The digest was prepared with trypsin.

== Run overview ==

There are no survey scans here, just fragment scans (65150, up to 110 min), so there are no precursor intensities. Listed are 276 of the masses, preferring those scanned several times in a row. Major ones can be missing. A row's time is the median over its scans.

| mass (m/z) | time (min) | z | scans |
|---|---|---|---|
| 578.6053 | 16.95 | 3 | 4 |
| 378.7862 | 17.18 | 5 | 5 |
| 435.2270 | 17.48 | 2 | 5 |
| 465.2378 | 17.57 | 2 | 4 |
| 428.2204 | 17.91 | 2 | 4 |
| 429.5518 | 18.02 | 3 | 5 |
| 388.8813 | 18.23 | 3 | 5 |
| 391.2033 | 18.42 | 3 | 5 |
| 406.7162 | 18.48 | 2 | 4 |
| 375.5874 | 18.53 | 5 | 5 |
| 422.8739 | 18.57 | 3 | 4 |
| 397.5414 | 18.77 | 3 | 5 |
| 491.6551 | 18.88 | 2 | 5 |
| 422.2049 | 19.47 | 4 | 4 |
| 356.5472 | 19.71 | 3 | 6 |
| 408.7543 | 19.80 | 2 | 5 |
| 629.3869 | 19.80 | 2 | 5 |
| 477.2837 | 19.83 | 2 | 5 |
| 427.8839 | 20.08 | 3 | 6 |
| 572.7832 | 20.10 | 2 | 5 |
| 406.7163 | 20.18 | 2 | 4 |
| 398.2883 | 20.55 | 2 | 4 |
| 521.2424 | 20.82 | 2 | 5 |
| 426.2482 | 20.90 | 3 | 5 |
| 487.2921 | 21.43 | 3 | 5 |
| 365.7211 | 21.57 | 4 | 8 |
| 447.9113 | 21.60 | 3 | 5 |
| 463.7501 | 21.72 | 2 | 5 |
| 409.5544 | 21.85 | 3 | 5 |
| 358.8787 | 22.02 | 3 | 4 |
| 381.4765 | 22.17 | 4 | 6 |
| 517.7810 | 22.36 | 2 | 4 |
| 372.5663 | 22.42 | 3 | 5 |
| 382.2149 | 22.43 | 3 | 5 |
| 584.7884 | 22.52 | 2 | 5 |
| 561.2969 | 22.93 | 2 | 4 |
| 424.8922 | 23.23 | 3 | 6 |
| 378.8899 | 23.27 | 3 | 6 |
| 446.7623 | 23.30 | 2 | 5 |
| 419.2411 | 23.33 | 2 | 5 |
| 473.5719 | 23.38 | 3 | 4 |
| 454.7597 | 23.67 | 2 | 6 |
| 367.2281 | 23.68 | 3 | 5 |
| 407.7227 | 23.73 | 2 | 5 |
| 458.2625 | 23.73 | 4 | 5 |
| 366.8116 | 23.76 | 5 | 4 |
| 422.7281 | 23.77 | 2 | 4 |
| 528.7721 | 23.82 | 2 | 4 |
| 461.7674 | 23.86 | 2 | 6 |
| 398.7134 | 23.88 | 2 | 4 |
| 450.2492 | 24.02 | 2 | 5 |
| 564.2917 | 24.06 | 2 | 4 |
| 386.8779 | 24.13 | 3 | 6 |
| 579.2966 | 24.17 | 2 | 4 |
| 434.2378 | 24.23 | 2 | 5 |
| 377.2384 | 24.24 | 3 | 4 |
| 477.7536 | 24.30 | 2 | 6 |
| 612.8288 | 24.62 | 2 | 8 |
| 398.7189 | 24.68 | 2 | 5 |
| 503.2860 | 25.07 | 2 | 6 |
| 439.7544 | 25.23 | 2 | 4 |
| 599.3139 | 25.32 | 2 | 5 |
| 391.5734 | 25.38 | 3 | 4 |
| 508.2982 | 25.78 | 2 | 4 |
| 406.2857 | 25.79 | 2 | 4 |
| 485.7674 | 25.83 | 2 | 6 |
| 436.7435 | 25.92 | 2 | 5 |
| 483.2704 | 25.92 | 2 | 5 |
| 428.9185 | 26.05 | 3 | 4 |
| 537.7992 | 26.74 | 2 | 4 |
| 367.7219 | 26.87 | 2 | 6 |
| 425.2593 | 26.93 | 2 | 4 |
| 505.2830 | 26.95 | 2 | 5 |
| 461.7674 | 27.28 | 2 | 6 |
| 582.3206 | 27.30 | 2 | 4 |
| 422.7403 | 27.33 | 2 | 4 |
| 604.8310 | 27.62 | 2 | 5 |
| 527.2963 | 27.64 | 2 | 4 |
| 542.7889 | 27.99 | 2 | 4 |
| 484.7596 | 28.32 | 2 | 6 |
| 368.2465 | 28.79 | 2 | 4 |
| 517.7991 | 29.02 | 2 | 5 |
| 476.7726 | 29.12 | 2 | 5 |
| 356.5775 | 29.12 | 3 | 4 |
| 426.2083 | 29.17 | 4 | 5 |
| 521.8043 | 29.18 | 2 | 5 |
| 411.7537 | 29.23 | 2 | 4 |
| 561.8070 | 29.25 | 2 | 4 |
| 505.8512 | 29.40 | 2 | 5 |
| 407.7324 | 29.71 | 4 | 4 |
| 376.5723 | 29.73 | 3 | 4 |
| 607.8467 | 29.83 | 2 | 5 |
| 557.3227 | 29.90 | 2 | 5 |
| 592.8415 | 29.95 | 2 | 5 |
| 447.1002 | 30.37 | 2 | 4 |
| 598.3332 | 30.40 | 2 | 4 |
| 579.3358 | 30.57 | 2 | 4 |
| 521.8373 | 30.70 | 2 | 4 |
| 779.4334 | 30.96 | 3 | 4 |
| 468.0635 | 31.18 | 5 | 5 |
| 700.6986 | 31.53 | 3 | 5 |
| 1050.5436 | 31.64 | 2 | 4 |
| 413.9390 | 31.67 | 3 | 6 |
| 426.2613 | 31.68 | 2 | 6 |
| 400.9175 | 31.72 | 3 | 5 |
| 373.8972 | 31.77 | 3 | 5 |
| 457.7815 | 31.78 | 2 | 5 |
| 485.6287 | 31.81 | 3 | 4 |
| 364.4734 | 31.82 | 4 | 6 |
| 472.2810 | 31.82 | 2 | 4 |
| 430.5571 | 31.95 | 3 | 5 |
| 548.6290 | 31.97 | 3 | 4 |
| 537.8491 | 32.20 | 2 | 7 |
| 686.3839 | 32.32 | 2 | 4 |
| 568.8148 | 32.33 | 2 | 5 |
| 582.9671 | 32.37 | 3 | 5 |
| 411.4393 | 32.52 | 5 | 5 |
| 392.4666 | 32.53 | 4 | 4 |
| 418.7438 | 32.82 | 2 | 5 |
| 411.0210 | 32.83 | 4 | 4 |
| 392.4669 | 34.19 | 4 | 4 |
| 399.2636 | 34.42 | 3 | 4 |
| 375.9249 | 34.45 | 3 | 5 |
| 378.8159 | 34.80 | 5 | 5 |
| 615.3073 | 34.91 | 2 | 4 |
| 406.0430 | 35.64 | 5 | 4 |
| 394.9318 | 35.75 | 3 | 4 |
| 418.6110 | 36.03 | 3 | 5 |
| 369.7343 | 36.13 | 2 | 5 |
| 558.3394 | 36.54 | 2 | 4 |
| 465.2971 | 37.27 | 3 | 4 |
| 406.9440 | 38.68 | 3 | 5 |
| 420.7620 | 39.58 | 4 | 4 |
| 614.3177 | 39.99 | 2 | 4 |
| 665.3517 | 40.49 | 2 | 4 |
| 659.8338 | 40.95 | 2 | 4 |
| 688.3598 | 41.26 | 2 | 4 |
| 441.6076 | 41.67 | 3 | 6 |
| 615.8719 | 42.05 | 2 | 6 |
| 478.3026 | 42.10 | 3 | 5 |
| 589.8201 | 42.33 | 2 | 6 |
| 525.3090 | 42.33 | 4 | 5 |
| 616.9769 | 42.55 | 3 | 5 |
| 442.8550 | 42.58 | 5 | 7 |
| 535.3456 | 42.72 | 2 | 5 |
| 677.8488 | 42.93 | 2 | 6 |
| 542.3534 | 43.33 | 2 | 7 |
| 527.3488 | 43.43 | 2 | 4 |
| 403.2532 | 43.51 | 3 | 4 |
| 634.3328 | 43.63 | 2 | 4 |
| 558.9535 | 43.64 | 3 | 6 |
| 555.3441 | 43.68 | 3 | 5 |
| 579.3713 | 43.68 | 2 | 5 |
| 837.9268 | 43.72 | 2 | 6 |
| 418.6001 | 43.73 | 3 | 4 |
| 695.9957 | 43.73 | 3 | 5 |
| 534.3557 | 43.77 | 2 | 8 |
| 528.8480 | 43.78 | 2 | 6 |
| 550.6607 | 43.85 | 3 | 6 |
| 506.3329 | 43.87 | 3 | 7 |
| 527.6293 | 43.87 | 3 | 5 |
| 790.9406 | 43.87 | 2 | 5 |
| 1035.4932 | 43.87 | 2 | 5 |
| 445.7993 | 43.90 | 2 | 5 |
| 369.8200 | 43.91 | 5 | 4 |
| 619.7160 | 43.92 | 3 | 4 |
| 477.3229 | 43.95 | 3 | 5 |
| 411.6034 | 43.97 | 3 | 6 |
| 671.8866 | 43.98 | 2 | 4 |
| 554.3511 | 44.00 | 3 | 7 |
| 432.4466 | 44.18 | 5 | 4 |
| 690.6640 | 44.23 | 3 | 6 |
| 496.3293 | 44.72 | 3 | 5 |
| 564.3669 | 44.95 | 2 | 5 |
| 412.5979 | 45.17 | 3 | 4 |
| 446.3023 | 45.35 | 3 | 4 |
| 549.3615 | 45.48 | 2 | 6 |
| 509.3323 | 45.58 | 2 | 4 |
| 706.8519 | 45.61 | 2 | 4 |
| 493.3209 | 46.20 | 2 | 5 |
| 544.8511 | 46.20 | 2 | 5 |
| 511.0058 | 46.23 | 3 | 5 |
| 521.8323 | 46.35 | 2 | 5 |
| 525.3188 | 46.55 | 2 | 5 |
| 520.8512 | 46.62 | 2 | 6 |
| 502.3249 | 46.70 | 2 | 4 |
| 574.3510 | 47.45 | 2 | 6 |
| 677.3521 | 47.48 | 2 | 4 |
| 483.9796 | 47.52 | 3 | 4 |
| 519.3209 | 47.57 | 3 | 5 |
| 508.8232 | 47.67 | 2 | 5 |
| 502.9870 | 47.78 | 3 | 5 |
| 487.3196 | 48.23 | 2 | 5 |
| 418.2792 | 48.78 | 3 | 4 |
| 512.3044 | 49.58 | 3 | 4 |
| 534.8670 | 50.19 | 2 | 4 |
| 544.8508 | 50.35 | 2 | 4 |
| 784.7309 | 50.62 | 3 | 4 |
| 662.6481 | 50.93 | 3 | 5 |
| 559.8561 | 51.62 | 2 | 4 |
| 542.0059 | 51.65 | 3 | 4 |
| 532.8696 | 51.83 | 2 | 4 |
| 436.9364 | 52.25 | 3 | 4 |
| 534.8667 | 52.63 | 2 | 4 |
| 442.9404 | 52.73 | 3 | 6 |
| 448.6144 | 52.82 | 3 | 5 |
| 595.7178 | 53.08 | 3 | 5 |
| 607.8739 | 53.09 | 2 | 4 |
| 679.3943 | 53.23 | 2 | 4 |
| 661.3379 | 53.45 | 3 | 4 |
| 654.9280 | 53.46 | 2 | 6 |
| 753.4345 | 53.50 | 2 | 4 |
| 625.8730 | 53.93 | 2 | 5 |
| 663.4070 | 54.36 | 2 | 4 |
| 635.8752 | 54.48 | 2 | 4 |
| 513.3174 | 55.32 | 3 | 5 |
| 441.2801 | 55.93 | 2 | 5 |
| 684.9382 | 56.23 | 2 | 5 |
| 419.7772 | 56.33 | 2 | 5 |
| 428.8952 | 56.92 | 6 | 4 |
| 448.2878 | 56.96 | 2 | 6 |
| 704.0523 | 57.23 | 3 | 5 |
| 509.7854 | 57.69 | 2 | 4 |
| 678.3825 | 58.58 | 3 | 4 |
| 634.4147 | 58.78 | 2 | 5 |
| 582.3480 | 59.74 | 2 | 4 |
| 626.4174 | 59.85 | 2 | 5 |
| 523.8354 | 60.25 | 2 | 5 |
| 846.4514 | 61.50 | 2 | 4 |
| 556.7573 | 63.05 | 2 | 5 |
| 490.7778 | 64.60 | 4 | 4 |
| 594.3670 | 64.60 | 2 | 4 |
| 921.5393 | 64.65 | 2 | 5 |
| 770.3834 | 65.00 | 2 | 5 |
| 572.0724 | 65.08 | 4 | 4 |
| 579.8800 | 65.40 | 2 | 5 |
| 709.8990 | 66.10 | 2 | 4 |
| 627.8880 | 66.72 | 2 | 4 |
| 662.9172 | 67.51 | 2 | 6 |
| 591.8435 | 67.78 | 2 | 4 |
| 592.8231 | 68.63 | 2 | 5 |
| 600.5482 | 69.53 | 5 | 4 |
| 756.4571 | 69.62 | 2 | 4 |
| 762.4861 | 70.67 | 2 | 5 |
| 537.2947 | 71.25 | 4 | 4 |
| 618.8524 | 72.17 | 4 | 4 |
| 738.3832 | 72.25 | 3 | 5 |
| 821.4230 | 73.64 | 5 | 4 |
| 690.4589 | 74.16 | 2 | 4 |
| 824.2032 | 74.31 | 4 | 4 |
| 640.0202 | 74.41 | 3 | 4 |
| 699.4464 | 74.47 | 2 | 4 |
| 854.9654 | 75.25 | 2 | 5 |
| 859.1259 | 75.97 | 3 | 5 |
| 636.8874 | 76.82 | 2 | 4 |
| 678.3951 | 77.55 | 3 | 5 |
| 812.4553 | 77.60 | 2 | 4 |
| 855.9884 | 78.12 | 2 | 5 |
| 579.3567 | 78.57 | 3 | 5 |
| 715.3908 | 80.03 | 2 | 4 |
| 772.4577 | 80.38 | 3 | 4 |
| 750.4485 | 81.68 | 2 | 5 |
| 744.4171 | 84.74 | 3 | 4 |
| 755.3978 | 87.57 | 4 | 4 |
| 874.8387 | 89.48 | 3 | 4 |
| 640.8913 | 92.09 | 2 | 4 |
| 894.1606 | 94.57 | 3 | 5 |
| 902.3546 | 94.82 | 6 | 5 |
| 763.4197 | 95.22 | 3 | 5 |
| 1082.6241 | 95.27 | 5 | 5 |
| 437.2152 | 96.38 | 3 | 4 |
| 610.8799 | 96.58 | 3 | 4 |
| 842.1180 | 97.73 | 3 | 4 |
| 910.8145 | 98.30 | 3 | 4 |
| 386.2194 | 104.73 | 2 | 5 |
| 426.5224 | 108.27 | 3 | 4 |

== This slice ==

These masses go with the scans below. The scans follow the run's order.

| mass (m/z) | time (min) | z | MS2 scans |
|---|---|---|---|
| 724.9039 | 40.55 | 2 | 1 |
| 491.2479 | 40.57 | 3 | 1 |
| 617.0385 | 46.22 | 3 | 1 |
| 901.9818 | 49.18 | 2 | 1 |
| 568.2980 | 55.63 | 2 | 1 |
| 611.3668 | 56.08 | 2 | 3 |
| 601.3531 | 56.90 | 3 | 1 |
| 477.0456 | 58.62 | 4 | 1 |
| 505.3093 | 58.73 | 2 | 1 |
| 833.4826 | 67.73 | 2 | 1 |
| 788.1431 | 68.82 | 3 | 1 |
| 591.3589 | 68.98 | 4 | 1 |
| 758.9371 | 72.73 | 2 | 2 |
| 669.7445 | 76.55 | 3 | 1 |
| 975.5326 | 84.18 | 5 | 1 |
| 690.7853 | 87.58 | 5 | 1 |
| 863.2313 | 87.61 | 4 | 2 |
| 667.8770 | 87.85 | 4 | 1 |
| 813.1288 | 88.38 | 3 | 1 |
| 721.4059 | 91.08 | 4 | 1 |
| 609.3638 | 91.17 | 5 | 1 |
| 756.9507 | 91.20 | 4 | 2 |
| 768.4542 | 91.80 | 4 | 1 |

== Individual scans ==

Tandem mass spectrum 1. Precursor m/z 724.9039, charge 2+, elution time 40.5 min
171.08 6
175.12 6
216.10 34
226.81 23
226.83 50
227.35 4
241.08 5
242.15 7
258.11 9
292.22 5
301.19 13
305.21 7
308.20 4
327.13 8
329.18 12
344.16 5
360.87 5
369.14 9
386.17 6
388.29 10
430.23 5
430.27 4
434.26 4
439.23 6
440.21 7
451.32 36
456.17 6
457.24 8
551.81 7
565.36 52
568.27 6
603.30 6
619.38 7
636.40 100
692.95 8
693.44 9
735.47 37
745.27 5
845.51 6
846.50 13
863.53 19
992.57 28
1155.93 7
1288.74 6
What it could be:
#1 SGALQEQVANK(+304.21) (confidence 0.99)
Peak annotations: 216.10 (b3) | 242.15 (internal LQ) | 258.11 (internal QE) | 301.19 (a4) | 305.21 (whole tag) | 329.18 (b4) | 386.17 (internal QEQ) | 439.23 (b5-H2O) | 440.21 (b5-NH3) | 451.32 (y1) | 457.24 (b5) | 551.81 (y7-H2O^2) | 565.36 (y2) | 568.27 (b6-H2O) | 619.38 (y3-NH3) | 636.40 (y3) | 735.47 (y4) | 846.50 (y5-NH3) | 863.53 (y5) | 992.57 (y6)

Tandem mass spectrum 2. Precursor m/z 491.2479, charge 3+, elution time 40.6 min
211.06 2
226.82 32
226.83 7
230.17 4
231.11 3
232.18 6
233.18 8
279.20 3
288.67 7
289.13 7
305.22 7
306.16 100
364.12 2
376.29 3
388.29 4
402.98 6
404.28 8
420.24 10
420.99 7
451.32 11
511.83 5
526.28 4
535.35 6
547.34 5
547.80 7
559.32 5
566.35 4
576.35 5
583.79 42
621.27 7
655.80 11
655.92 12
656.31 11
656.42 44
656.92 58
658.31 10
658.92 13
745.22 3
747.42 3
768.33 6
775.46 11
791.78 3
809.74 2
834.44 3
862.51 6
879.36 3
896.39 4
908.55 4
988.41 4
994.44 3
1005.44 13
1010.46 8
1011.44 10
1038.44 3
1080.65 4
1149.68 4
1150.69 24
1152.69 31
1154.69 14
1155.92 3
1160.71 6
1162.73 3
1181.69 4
What it could be:
#1 (+304.21)-RDQFEADMR (confidence 0.75)
Peak annotations: 288.67 (b2^2) | 289.13 (y2-NH3) | 305.22 (whole tag) | 306.16 (y2) | 526.28 (b6^2) | 559.32 (b2-NH3) | 576.35 (b2) | 583.79 (b7^2) | 621.27 (y5) | 768.33 (y6) | 834.44 (b4-NH3) | 879.36 (y7-NH3) | 896.39 (y7)

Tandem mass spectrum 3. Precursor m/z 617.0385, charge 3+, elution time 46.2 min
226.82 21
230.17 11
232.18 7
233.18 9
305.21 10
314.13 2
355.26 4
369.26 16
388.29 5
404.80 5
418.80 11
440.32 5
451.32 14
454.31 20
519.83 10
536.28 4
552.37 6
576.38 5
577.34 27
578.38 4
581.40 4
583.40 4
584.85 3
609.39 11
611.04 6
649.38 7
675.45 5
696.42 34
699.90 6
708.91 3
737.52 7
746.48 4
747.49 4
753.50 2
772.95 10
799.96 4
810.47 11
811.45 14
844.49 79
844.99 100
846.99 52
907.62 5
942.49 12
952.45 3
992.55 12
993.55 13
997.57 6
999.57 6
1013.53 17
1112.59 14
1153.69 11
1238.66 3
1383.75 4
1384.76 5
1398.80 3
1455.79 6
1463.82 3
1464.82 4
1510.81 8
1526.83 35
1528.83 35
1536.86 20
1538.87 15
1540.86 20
What it could be:
#1 (+304.21)-K(+304.21)VAMDSGTK(+304.21) (confidence 0.99)
Peak annotations: 305.21 (whole tag) | 369.26 (b1^2) | 418.80 (b2^2) | 451.32 (y1) | 454.31 (b3^2) | 519.83 (b4^2) | 552.37 (y2) | 577.34 (b5^2) | 609.39 (y3) | 611.04 (p-H2O^3) | 649.38 (b7^2) | 696.42 (y4) | 699.90 (b8^2) | 737.52 (b1) | 811.45 (y5) | 907.62 (b3) | 942.49 (y6) | 1013.53 (y7) | 1112.59 (y8) | 1153.69 (b5) | 1398.80 (b8)

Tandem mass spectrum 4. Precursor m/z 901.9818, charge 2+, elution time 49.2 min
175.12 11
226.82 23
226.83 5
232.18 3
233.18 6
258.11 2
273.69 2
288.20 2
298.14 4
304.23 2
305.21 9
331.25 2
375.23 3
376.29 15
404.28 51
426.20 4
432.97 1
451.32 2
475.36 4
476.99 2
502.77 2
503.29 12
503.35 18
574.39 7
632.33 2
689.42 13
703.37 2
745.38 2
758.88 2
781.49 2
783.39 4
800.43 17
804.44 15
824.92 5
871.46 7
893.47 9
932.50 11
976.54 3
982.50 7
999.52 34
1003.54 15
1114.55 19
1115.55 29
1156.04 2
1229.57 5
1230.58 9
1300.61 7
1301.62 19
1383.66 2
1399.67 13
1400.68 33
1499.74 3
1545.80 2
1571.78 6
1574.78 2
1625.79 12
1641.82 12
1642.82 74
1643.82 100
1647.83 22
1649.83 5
What it could be:
#1 (+304.21)-VVADDQAPAEQSLR (confidence 0.99)
Peak annotations: 175.12 (y1) | 258.11 (internal EQ) | 288.20 (y2) | 298.14 (internal PAE) | 305.21 (whole tag) | 375.23 (y3) | 376.29 (a1) | 404.28 (b1) | 426.20 (internal PAEQ) | 475.36 (a2) | 503.29 (y4) | 503.35 (b2) | 574.39 (b3) | 632.33 (y5) | 689.42 (b4) | 703.37 (y6) | 783.39 (y7-NH3) | 800.43 (y7) | 804.44 (b5) | 871.46 (y8) | 893.47 (p-NH3^2) | 932.50 (b6) | 982.50 (y9-NH3) | 999.52 (y9) | 1003.54 (b7) | 1114.55 (y10) | 1229.57 (y11) | 1300.61 (y12) | 1399.67 (y13)

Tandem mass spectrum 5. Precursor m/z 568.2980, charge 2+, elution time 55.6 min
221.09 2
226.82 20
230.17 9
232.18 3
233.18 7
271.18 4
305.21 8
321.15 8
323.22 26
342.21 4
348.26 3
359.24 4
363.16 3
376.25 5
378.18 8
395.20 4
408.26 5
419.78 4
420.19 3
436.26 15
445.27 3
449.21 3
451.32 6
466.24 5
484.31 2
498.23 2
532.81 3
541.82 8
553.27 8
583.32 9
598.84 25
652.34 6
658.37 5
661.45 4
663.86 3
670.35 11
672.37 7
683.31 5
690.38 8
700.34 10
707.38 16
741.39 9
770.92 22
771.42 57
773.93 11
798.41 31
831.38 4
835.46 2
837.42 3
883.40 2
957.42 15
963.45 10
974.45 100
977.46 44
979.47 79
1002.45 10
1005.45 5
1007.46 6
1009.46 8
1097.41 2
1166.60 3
What it could be:
#1 (+304.21)-MFSAGYR (confidence 0.98)
Peak annotations: 305.21 (whole tag) | 321.15 (y2-NH3) | 378.18 (y3-NH3) | 395.20 (y3) | 408.26 (a1) | 436.26 (b1) | 449.21 (y4-NH3) | 466.24 (y4) | 553.27 (y5) | 583.32 (b2) | 652.34 (b3-H2O) | 670.35 (b3) | 683.31 (y6-NH3) | 700.34 (y6) | 741.39 (b4) | 798.41 (b5)

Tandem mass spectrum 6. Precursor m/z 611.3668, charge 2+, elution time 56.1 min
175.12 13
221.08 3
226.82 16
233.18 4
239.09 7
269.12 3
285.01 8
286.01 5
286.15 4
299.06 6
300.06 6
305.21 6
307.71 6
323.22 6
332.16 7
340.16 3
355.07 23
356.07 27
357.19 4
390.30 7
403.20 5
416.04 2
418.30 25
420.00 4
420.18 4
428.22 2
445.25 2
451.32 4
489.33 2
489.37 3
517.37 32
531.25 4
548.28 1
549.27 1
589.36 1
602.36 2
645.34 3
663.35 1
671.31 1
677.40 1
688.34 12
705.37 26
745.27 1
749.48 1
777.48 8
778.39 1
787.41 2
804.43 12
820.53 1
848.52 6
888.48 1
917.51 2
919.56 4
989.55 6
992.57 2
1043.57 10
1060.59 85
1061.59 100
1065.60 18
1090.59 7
What it could be:
#1 (+304.21)-LVPYAAQR (confidence 0.99)
Peak annotations: 175.12 (y1) | 286.15 (y2-NH3) | 305.21 (whole tag) | 332.16 (internal PYA) | 357.19 (y3-NH3) | 390.30 (a1) | 403.20 (internal PYAA) | 418.30 (b1) | 428.22 (y4-NH3) | 445.25 (y4) | 489.37 (a2) | 517.37 (b2) | 531.25 (internal PYAAQ) | 602.36 (p-H2O^2) | 688.34 (y6-NH3) | 705.37 (y6) | 749.48 (a4) | 777.48 (b4) | 787.41 (y7-NH3) | 804.43 (y7) | 820.53 (a5) | 848.52 (b5) | 919.56 (b6)

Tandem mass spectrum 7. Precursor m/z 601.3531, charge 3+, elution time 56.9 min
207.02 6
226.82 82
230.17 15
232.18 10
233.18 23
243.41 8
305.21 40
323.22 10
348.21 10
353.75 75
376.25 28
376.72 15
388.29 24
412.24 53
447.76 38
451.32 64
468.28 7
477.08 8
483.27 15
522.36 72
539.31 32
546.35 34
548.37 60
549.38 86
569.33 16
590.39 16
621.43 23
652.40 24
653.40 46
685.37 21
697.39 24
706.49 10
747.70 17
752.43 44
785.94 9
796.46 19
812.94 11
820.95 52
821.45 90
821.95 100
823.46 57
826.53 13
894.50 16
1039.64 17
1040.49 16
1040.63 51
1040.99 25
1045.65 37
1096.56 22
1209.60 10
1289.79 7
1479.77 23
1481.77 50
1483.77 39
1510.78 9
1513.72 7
What it could be:
#1 (+304.21)-YLGGGAAAGSAVAK(+304.21) via the M+1 peak (confidence 0.99)
Peak annotations: 305.21 (whole tag) | 451.32 (y1) | 468.28 (b1) | 522.36 (y2) | 621.43 (y3) | 752.43 (b5) | 823.46 (b6) | 894.50 (b7)

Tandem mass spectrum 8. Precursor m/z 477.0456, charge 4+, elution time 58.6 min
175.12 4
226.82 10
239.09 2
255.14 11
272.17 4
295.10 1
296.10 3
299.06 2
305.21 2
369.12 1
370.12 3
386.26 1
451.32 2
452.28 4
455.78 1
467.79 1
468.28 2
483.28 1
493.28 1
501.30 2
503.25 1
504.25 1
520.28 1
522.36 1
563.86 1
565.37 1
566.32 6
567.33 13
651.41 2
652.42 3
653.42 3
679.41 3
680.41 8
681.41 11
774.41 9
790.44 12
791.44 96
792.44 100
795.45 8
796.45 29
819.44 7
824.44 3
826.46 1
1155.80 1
What it could be:
#1 (+304.21)-FLEK(+304.21)QEAK(+304.21) (confidence 0.90)
Peak annotations: 305.21 (whole tag) | 451.32 (y1) | 452.28 (b1) | 522.36 (y2) | 563.86 (b4^2) | 565.37 (b2) | 651.41 (y3)

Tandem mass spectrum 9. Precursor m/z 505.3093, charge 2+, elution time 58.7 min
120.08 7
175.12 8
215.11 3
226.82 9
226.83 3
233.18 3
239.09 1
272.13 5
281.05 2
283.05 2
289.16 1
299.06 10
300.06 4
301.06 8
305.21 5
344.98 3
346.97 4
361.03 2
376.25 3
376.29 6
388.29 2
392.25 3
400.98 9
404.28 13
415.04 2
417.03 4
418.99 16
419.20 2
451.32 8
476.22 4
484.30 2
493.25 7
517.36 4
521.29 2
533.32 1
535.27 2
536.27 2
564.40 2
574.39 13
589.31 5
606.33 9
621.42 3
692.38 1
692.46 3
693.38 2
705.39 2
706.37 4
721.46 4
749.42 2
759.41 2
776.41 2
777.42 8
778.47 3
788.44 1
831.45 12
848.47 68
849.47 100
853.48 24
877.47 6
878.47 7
What it could be:
#1 (+304.21)-VIGFGGR (confidence 0.99)
Peak annotations: 120.08 (imm F) | 175.12 (y1) | 215.11 (y2-NH3) | 272.13 (y3-NH3) | 289.16 (y3) | 305.21 (whole tag) | 376.29 (a1) | 404.28 (b1) | 419.20 (y4-NH3) | 476.22 (y5-NH3) | 493.25 (y5) | 517.36 (b2) | 574.39 (b3) | 589.31 (y6-NH3) | 606.33 (y6) | 721.46 (b4) | 778.47 (b5)

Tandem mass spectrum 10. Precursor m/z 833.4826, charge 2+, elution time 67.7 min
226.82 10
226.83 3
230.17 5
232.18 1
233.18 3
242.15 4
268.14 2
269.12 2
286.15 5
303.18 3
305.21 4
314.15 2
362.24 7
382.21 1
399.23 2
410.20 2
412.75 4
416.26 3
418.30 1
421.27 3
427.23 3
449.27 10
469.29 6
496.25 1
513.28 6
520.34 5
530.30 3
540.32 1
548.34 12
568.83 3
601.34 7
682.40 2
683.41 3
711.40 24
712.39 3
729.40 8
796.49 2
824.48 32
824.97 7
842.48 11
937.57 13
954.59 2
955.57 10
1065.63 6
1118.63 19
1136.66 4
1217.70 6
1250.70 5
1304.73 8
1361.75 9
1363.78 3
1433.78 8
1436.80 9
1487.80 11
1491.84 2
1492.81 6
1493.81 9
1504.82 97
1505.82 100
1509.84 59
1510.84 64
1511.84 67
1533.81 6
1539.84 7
What it could be:
#1 (+304.21)-GSVYLLQANIQR (confidence 0.99)
Peak annotations: 286.15 (y2-NH3) | 303.18 (y2) | 305.21 (whole tag) | 314.15 (internal QAN) | 362.24 (b1) | 399.23 (y3-NH3) | 416.26 (y3) | 421.27 (a2) | 427.23 (internal LQAN) | 449.27 (b2) | 513.28 (y4-NH3) | 520.34 (a3) | 530.30 (y4) | 548.34 (b3) | 601.34 (y5) | 683.41 (a4) | 711.40 (b4) | 729.40 (y6) | 796.49 (a5) | 824.48 (b5) | 824.97 (p-NH3^2) | 842.48 (y7) | 937.57 (b6) | 955.57 (y8) | 1065.63 (b7) | 1118.63 (y9) | 1136.66 (b8) | 1217.70 (y10) | 1250.70 (b9) | 1304.73 (y11) | 1363.78 (b10) | 1491.84 (b11)

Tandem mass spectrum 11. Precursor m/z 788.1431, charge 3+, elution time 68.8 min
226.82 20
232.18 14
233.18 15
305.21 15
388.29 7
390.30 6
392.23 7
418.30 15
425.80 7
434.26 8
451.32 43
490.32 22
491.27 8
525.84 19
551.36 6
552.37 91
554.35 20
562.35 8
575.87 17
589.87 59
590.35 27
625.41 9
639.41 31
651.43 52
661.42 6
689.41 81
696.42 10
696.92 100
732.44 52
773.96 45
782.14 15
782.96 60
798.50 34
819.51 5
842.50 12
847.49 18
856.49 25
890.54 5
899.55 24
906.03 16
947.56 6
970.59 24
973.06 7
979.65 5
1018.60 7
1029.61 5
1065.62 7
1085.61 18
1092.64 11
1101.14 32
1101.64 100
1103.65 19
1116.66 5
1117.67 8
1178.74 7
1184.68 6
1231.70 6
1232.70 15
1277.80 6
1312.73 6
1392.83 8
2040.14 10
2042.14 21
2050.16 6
What it could be:
#1 (+304.21)-LK(+304.21)EAGAVDATFVTK(+304.21) (confidence 0.99)
Peak annotations: 305.21 (whole tag) | 390.30 (a1) | 418.30 (b1) | 425.80 (b2^2) | 451.32 (y1) | 490.32 (b3^2) | 525.84 (b4^2) | 552.37 (y2) | 554.35 (b5^2) | 562.35 (internal K(+304.21)E) | 589.87 (b6^2) | 639.41 (b7^2) | 651.43 (y3) | 696.92 (b8^2) | 732.44 (b9^2) | 773.96 (b10-H2O^2) | 782.14 (p-H2O^3) | 782.96 (b10^2) | 798.50 (y4) | 847.49 (b11-H2O^2) | 856.49 (b11^2) | 899.55 (y5) | 906.03 (b12^2) | 947.56 (b13-H2O^2) | 970.59 (y6) | 973.06 (y13^2) | 979.65 (b3) | 1085.61 (y7) | 1178.74 (b6) | 1184.68 (y8) | 1277.80 (b7) | 1312.73 (y10) | 1392.83 (b8)

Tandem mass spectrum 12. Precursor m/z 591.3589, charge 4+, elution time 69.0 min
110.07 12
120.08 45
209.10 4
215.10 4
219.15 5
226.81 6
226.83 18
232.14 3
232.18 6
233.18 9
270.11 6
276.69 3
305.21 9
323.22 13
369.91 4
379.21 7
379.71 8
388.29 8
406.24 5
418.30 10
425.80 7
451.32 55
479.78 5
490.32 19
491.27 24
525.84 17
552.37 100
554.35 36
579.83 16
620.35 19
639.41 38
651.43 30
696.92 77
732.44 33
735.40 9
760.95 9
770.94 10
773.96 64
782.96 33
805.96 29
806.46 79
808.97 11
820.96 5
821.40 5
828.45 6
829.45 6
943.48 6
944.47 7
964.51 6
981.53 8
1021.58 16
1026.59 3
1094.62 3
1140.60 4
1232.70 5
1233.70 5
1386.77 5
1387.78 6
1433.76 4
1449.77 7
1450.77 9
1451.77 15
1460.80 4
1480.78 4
The same neutral mass as scan 11, in a different charge state and at about the same time. The peaks in common include scan 11's b5^2, b7^2, b8^2, b9^2, b10^2, y1, y2 and y3.
What it could be:
#1 (+304.21)-LK(+304.21)EAGAVDATFVTK(+304.21) (confidence 0.99)
Peak annotations: 120.08 (imm F) | 215.10 (internal VD) | 276.69 (y2^2) | 305.21 (whole tag) | 418.30 (b1) | 425.80 (b2^2) | 451.32 (y1) | 490.32 (b3^2) | 525.84 (b4^2) | 552.37 (y2) | 554.35 (b5^2) | 639.41 (b7^2) | 651.43 (y3) | 696.92 (b8^2) | 732.44 (b9^2) | 773.96 (b10-H2O^2) | 782.96 (b10^2)

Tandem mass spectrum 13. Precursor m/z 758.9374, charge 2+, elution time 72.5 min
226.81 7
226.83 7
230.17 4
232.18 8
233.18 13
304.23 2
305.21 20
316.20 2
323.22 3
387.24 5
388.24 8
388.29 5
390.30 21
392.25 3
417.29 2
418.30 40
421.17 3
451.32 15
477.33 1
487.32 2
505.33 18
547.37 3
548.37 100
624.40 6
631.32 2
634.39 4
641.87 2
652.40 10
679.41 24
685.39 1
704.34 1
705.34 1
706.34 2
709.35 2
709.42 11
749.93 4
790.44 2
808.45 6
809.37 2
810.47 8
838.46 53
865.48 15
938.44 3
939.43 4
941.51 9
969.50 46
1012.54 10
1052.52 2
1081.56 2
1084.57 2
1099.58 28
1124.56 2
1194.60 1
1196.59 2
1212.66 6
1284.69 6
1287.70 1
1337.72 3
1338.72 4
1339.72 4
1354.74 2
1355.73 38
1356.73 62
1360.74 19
What it could be:
#1 (+304.21)-ISFGEMPK(+304.21) (confidence 0.99)
Peak annotations: 305.21 (whole tag) | 390.30 (a1) | 418.30 (b1) | 421.17 (internal SFGE) | 451.32 (y1) | 477.33 (a2) | 487.32 (b2-H2O) | 505.33 (b2) | 548.37 (y2) | 624.40 (a3) | 634.39 (b3-H2O) | 652.40 (b3) | 679.41 (y3) | 709.42 (b4) | 749.93 (p-H2O^2) | 790.44 (y4-H2O) | 808.45 (y4) | 810.47 (a5) | 838.46 (b5) | 865.48 (y5) | 941.51 (a6) | 969.50 (b6) | 1012.54 (y6) | 1081.56 (y7-H2O) | 1099.58 (y7)

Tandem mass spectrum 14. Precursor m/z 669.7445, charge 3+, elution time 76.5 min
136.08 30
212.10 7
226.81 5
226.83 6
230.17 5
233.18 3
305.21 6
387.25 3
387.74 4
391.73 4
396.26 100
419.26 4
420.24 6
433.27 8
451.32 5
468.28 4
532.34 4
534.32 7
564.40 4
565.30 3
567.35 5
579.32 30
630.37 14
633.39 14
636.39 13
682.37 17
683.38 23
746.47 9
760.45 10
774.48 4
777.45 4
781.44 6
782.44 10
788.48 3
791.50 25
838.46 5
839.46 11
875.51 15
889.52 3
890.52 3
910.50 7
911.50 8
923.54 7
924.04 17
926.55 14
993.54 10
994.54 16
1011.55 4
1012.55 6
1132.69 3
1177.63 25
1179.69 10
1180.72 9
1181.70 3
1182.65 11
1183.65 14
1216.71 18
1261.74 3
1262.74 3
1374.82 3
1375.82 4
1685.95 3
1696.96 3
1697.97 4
What it could be:
#1 (+304.21)-QTVLEIIDPSK(+304.21)R (confidence 0.90)
Peak annotations: 305.21 (whole tag) | 387.25 (y4-H2O^2) | 387.74 (y4-NH3^2) | 396.26 (y4^2) | 433.27 (b1) | 534.32 (b2) | 633.39 (b3) | 746.47 (b4) | 774.48 (y4-NH3) | 791.50 (y4) | 875.51 (b5) | 1132.69 (y7) | 1216.71 (b8) | 1261.74 (y8) | 1262.74 (y8 isotope) | 1374.82 (y9) | 1375.82 (y9 isotope)

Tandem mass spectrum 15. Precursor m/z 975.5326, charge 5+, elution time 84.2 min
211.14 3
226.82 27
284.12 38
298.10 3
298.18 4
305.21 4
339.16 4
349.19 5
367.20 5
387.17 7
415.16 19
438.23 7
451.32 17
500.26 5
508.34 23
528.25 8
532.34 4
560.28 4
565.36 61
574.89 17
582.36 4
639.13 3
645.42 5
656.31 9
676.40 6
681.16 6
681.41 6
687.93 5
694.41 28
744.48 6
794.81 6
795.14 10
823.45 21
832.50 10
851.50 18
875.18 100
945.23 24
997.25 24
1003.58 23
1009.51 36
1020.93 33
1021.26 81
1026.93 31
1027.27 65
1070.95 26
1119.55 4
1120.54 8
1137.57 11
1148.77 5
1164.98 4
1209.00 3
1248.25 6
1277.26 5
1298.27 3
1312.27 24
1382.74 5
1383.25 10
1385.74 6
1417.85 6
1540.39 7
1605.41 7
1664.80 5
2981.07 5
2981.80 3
What it could be:
#1 (+304.21)-NLLAK(+304.21)PELGPIRPGSETLGAPISSAMPADMLQGEEEGGK(+304.21) (confidence 0.99)
Peak annotations: 211.14 (internal PI) | 284.12 (internal PAD) | 298.18 (internal PIS) | 305.21 (whole tag) | 387.17 (internal SAMP) | 415.16 (internal MPAD) | 451.32 (y1) | 508.34 (y2) | 528.25 (internal PADML) | 532.34 (b2) | 560.28 (y8-H2O^2) | 565.36 (y3) | 574.89 (b5^2) | 645.42 (b3) | 656.31 (internal PADMLQ) | 676.40 (y4-H2O) | 687.93 (b7^2) | 694.41 (y4) | 744.48 (b8^2) | 794.81 (b17^3) | 795.14 (b17^3 isotope) | 823.45 (y5) | 832.50 (b18^3) | 851.50 (b19^3) | 875.18 (b20^3) | 945.23 (b22^3) | 1009.51 (y7) | 1026.93 (b25^3) | 1027.27 (b25^3 isotope) | 1119.55 (y8-H2O) | 1120.54 (y8-NH3) | 1137.57 (y8) | 1148.77 (b5) | 1164.98 (b29^3) | 1248.25 (b18^2) | 1312.27 (b20^2) | 1605.41 (b26^2) | 1664.80 (y13)

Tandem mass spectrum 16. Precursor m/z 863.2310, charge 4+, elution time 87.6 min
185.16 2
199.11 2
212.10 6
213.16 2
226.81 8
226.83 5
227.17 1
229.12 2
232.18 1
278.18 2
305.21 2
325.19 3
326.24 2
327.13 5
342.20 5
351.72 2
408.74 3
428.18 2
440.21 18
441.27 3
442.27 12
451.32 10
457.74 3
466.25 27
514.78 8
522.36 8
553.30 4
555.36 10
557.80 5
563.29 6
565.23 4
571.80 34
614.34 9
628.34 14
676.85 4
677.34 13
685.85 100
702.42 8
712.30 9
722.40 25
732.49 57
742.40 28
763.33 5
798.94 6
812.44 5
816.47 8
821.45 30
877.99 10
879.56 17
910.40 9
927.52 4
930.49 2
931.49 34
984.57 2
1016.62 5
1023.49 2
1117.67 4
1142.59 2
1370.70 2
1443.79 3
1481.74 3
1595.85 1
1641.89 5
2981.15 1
What it could be:
#1 (+304.21)-HLFNDPNIDLIVIPTPNDTHFPLAK(+304.21) (confidence 0.99)
Peak annotations: 185.16 (internal IV-CO) | 199.11 (internal PT) | 212.10 (internal PN) | 213.16 (internal IV) | 227.17 (internal LI) | 229.12 (internal ID) | 278.18 (b2^2) | 305.21 (whole tag) | 325.19 (internal PNI) | 326.24 (internal LIV) | 327.13 (internal NDP) | 342.20 (internal IDL) | 351.72 (b3^2) | 408.74 (b4^2) | 428.18 (internal TPND) | 440.21 (internal DPNI) | 441.27 (internal DLIV) | 442.27 (b1) | 451.32 (y1) | 457.74 (b5-NH3^2) | 466.25 (b5^2) | 514.78 (b6^2) | 522.36 (y2) | 553.30 (internal PNIDL) | 555.36 (b2) | 563.29 (b7-NH3^2) | 565.23 (internal PNDTH) | 571.80 (b7^2) | 628.34 (b8^2) | 676.85 (b9-H2O^2) | 677.34 (b9-NH3^2) | 685.85 (b9^2) | 702.42 (b3) | 712.30 (internal PNDTHF) | 722.40 (y10^2) | 732.49 (y4) | 742.40 (b10^2) | 798.94 (b11^2) | 812.44 (y12-H2O^2) | 816.47 (b4) | 821.45 (y12^2) | 877.99 (y13^2) | 879.56 (y5) | 927.52 (y14^2) | 931.49 (b5) | 1016.62 (y6) | 1117.67 (y7) | 1142.59 (b7) | 1370.70 (b9) | 1443.79 (y10) | 1641.89 (y12)

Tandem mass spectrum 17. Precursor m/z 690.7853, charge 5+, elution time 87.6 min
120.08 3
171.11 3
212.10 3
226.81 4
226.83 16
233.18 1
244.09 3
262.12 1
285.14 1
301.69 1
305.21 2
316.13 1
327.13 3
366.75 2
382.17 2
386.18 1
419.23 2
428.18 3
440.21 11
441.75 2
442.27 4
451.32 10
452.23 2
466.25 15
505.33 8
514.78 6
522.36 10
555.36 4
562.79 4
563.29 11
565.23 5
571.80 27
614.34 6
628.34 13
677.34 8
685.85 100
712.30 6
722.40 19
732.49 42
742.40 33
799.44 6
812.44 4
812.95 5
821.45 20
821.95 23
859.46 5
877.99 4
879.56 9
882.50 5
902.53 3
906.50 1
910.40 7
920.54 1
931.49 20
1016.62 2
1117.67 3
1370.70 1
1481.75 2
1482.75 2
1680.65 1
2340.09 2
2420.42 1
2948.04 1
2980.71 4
Same neutral mass as scan 16, in a different charge state and at about the same time. Shared peaks include scan 16's y2, y4, y5, y6, y7, y10^2, y12^2 and y13^2.
What it could be:
#1 (+304.21)-HLFNDPNIDLIVIPTPNDTHFPLAK(+304.21) (confidence 0.99)
Peak annotations: 120.08 (imm F) | 212.10 (internal PN) | 262.12 (internal FN) | 285.14 (internal HF) | 305.21 (whole tag) | 327.13 (internal NDP) | 366.75 (y4^2) | 386.18 (internal THF) | 428.18 (internal TPND) | 440.21 (internal DPNI) | 442.27 (b1) | 451.32 (y1) | 466.25 (b5^2) | 505.33 (y2-NH3) | 514.78 (b6^2) | 522.36 (y2) | 555.36 (b2) | 562.79 (b7-H2O^2) | 565.23 (internal PNDTH) | 571.80 (b7^2) | 628.34 (b8^2) | 677.34 (b9-NH3^2) | 685.85 (b9^2) | 712.30 (internal PNDTHF) | 722.40 (y10^2) | 732.49 (y4) | 742.40 (b10^2) | 799.44 (b4-NH3) | 812.44 (y12-H2O^2) | 812.95 (y12-H2O^2 isotope) | 821.45 (y12^2) | 821.95 (y12^2 isotope) | 877.99 (y13^2) | 879.56 (y5) | 931.49 (b5) | 1016.62 (y6) | 1117.67 (y7) | 1370.70 (b9)

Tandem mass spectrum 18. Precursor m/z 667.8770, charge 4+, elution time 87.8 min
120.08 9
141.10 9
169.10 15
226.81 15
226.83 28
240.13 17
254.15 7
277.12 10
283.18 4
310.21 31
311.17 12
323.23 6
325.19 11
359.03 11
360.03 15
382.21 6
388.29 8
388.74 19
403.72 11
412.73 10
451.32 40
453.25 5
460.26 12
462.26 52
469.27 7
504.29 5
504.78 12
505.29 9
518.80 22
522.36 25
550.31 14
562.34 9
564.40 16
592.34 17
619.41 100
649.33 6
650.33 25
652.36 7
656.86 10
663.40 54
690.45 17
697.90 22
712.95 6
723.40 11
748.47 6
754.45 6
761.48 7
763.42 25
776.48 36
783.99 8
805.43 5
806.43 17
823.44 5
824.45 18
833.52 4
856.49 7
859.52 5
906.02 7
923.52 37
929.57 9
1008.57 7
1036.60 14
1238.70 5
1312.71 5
What it could be:
#1 (+304.21)-TGSLIM(+15.99)IFEVEGAAPAAAPAK(+304.21) (confidence 0.99)
Peak annotations: 120.08 (imm F) | 141.10 (internal AP-CO) | 169.10 (internal AP) | 240.13 (internal AAP) | 277.12 (internal FE) | 310.21 (y3^2) | 311.17 (internal AAPA) | 451.32 (y1) | 522.36 (y2) | 550.31 (b3) | 619.41 (y3) | 663.40 (b4) | 690.45 (y4) | 761.48 (y5) | 776.48 (b5) | 859.52 (b6-CH4SO) | 923.52 (b6) | 929.57 (y7) | 1036.60 (b7) | 1312.71 (b9)

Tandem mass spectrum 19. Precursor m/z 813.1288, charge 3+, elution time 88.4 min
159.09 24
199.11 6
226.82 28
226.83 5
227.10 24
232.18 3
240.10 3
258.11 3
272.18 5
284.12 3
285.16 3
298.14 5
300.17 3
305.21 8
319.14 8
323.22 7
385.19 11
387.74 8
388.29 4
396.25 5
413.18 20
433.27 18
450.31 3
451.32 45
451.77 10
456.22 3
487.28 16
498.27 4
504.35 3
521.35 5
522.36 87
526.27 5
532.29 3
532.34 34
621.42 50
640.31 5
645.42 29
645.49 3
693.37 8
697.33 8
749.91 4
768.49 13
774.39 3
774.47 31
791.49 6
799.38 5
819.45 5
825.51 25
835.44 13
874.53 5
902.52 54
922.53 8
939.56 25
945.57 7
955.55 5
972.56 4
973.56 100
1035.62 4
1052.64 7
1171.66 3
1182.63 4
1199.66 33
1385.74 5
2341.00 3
What it could be:
#1 (+304.21)-QVLEQAPEWLNGFVAK(+304.21) (confidence 0.99)
Peak annotations: 159.09 (imm W) | 199.11 (internal PE-CO) | 227.10 (internal PE) | 240.10 (internal EQ-H2O) | 258.11 (internal EQ) | 272.18 (internal WL-CO) | 285.16 (internal LNG) | 298.14 (internal APE) | 300.17 (internal WL) | 305.21 (whole tag) | 319.14 (internal NGF) | 413.18 (internal PEW) | 433.27 (b1) | 451.32 (y1) | 504.35 (a2) | 522.36 (y2) | 526.27 (internal PEWL) | 532.34 (b2) | 621.42 (y3) | 640.31 (internal PEWLN) | 645.42 (b3) | 697.33 (internal PEWLNG) | 768.49 (y4) | 774.47 (b4) | 825.51 (y5) | 874.53 (a5) | 902.52 (b5) | 922.53 (y6-NH3) | 939.56 (y6) | 945.57 (a6) | 955.55 (b6-H2O) | 973.56 (b6) | 1035.62 (y7-NH3) | 1052.64 (y7) | 1171.66 (a8) | 1182.63 (b8-NH3) | 1199.66 (b8) | 1385.74 (b9)

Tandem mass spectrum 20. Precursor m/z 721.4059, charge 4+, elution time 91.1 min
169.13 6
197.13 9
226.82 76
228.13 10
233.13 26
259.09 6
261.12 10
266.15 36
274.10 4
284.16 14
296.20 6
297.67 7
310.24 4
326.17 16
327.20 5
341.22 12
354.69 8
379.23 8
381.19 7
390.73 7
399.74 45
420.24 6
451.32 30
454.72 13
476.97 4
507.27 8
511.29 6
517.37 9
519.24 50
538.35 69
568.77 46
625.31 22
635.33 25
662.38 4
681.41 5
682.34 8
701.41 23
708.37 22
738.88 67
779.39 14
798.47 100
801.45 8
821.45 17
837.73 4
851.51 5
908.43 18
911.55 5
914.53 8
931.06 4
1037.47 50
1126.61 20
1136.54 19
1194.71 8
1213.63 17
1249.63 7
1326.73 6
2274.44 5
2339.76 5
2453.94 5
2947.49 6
What it could be:
#1 (+304.21)-DSQSGEEVLNLLVPVSIPYSK(+304.21) (confidence 0.99)
Peak annotations: 169.13 (internal VP-CO) | 197.13 (internal VP) | 228.13 (internal LN) | 233.13 (internal PY-CO) | 259.09 (internal EE) | 261.12 (internal PY) | 266.15 (internal PVS-H2O) | 274.10 (internal SGE) | 284.16 (internal PVS) | 296.20 (internal VPV) | 327.20 (internal VLN) | 341.22 (internal LNL) | 390.73 (y4-H2O^2) | 399.74 (y4^2) | 420.24 (b1) | 451.32 (y1) | 507.27 (b2) | 538.35 (y2) | 635.33 (b3) | 701.41 (y3) | 779.39 (b5) | 798.47 (y4) | 908.43 (b6) | 911.55 (y5) | 1037.47 (b7) | 1136.54 (b8) | 1194.71 (y8) | 1249.63 (b9)

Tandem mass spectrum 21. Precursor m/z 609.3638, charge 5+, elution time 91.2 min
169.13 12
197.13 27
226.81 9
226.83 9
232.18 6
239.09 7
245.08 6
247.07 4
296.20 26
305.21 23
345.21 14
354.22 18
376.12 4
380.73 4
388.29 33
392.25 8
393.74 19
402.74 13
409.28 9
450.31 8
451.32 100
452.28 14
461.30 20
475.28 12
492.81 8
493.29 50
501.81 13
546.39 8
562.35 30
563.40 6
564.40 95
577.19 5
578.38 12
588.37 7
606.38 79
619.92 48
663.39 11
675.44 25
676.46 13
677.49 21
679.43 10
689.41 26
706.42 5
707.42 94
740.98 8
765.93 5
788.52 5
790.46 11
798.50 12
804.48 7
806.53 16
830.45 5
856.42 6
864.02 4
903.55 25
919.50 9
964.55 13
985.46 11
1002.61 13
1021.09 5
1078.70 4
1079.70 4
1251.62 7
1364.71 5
What it could be:
#1 (+304.21)-STLTPVVISNMDEIK(+304.21)ELIK(+304.21) (confidence 0.99)
Peak annotations: 169.13 (internal PV-CO) | 197.13 (internal PV) | 245.08 (internal DE) | 247.07 (internal MD) | 296.20 (internal PVV) | 305.21 (whole tag) | 376.12 (internal MDE) | 392.25 (b1) | 409.28 (internal PVVI) | 451.32 (y1) | 475.28 (b2-H2O) | 493.29 (b2) | 546.39 (y2-H2O) | 562.35 (internal K(+304.21)E) | 564.40 (y2) | 578.38 (a3) | 588.37 (b3-H2O) | 606.38 (b3) | 619.92 (y5^2) | 675.44 (internal EIK(+304.21)) | 676.46 (y6^2) | 677.49 (y3) | 679.43 (a4) | 689.41 (b4-H2O) | 707.42 (b4) | 740.98 (y7^2) | 788.52 (y4-H2O) | 790.46 (internal DEIK(+304.21)) | 798.50 (y8^2) | 804.48 (b5) | 806.53 (y4) | 864.02 (y9^2) | 903.55 (b6) | 964.55 (y11^2) | 1002.61 (b7) | 1021.09 (y12^2)

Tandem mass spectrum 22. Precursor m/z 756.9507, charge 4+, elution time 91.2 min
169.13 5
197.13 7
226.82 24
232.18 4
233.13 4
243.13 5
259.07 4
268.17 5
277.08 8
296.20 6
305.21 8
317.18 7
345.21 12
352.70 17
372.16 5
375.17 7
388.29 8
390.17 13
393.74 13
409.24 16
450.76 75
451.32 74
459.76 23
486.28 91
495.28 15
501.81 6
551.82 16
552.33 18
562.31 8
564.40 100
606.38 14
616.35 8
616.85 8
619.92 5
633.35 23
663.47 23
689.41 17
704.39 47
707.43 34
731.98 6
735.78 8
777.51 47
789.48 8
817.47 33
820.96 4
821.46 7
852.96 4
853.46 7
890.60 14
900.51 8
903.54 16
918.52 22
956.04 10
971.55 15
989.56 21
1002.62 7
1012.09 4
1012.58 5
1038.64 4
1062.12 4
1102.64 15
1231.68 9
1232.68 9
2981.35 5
Relative to scan 21, the neutral mass is about 18.01 Da lighter. Shared peaks include that scan's b3, b4, b6, b7, y1, y2 and y5^2. Shifted by that mass, divided by the ion's charge: scan 21's y7^2 to 731.98, y8^2 to 789.48, y12^2 to 1012.09.
What it could be:
#1 (+304.21)-STLTPVVISNMDE(-18.01)IK(+304.21)ELIK(+304.21) (confidence 0.70)
#2 (+304.21)-STLTPVVISNMD(-18.01)EIK(+304.21)ELIK(+304.21) (confidence 0.15)
The site of the modification is ambiguous.
Peak annotations (top candidate): 296.20 (internal PVV) | 305.21 (whole tag) | 451.32 (y1) | 564.40 (y2) | 606.38 (b3) | 619.92 (y5^2) | 689.41 (b4-H2O) | 707.43 (b4) | 731.98 (y7^2) | 789.48 (y8^2) | 903.54 (b6) | 1002.62 (b7) | 1012.09 (y12^2) | 1012.58 (y12^2 isotope) | 1102.64 (y14-NH3^2)

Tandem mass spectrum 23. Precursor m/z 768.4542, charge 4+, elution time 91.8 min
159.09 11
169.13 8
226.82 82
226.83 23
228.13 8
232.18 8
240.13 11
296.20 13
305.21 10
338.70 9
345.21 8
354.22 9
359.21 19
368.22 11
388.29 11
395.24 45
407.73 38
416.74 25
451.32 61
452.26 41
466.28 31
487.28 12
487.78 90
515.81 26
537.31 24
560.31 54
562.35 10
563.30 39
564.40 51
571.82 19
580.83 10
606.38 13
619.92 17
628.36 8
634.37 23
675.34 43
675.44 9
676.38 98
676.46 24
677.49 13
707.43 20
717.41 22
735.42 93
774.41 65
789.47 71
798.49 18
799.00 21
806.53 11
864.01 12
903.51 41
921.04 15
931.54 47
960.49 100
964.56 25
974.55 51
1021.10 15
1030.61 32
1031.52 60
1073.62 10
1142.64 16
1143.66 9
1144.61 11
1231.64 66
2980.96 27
What it could be:
#1 (+304.21)-S(+27.99)TLTPVVISNMDEIK(+304.21)ELIK(+304.21) (confidence 0.45)
#2 (+304.21)-ST(+27.99)LTPVVISNMDEIK(+304.21)ELIK(+304.21) (confidence 0.20)
#3 (+304.21)-STLT(+27.99)PVVISNMDEIK(+304.21)ELIK(+304.21) (confidence 0.20)
The site of the modification is ambiguous.
Peak annotations (top candidate): 296.20 (internal PVV) | 305.21 (whole tag) | 451.32 (y1) | 564.40 (y2) | 606.38 (a3) | 619.92 (y5^2) | 634.37 (b3) | 675.44 (internal EIK(+304.21)) | 676.46 (y6^2) | 677.49 (y3) | 707.43 (a4) | 717.41 (b4-H2O) | 735.42 (b4) | 798.49 (y8^2) | 799.00 (y8^2 isotope) | 806.53 (y4) | 864.01 (y9^2) | 921.04 (y10^2) | 931.54 (b6) | 964.56 (y11^2) | 1021.10 (y12^2) | 1030.61 (b7)

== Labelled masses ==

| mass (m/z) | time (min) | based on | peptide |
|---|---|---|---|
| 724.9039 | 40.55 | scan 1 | SGALQEQVANK(+304.21) |
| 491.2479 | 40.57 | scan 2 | (+304.21)-RDQFEADMR (uncertain) |
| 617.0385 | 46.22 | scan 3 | (+304.21)-K(+304.21)VAMDSGTK(+304.21) |
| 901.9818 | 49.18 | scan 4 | (+304.21)-VVADDQAPAEQSLR |
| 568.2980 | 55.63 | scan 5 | (+304.21)-MFSAGYR |
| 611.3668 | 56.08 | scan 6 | (+304.21)-LVPYAAQR |
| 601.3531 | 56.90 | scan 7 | (+304.21)-YLGGGAAAGSAVAK(+304.21) via the M+1 peak |
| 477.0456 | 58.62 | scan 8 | (+304.21)-FLEK(+304.21)QEAK(+304.21) |
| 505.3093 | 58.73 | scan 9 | (+304.21)-VIGFGGR |
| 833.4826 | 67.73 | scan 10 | (+304.21)-GSVYLLQANIQR |
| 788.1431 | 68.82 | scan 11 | (+304.21)-LK(+304.21)EAGAVDATFVTK(+304.21) |
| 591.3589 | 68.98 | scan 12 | (+304.21)-LK(+304.21)EAGAVDATFVTK(+304.21) |
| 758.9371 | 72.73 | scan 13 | (+304.21)-ISFGEMPK(+304.21) |
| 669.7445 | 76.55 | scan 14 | (+304.21)-QTVLEIIDPSK(+304.21)R |
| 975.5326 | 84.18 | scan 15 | (+304.21)-NLLAK(+304.21)PELGPIRPGSETLGAPISSAMPADMLQGEEEGGK(+304.21) |
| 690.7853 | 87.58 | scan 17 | (+304.21)-HLFNDPNIDLIVIPTPNDTHFPLAK(+304.21) |
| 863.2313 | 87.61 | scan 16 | (+304.21)-HLFNDPNIDLIVIPTPNDTHFPLAK(+304.21) |
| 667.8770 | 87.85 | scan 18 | (+304.21)-TGSLIM(+15.99)IFEVEGAAPAAAPAK(+304.21) |
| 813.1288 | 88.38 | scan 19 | (+304.21)-QVLEQAPEWLNGFVAK(+304.21) |
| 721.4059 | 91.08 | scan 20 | (+304.21)-DSQSGEEVLNLLVPVSIPYSK(+304.21) |
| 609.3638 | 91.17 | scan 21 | (+304.21)-STLTPVVISNMDEIK(+304.21)ELIK(+304.21) |
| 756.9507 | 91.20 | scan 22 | (+304.21)-STLTPVVISNMDE(-18.01)IK(+304.21)ELIK(+304.21) (site uncertain) |
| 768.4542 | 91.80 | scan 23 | (+304.21)-S(+27.99)TLTPVVISNMDEIK(+304.21)ELIK(+304.21) (site uncertain) |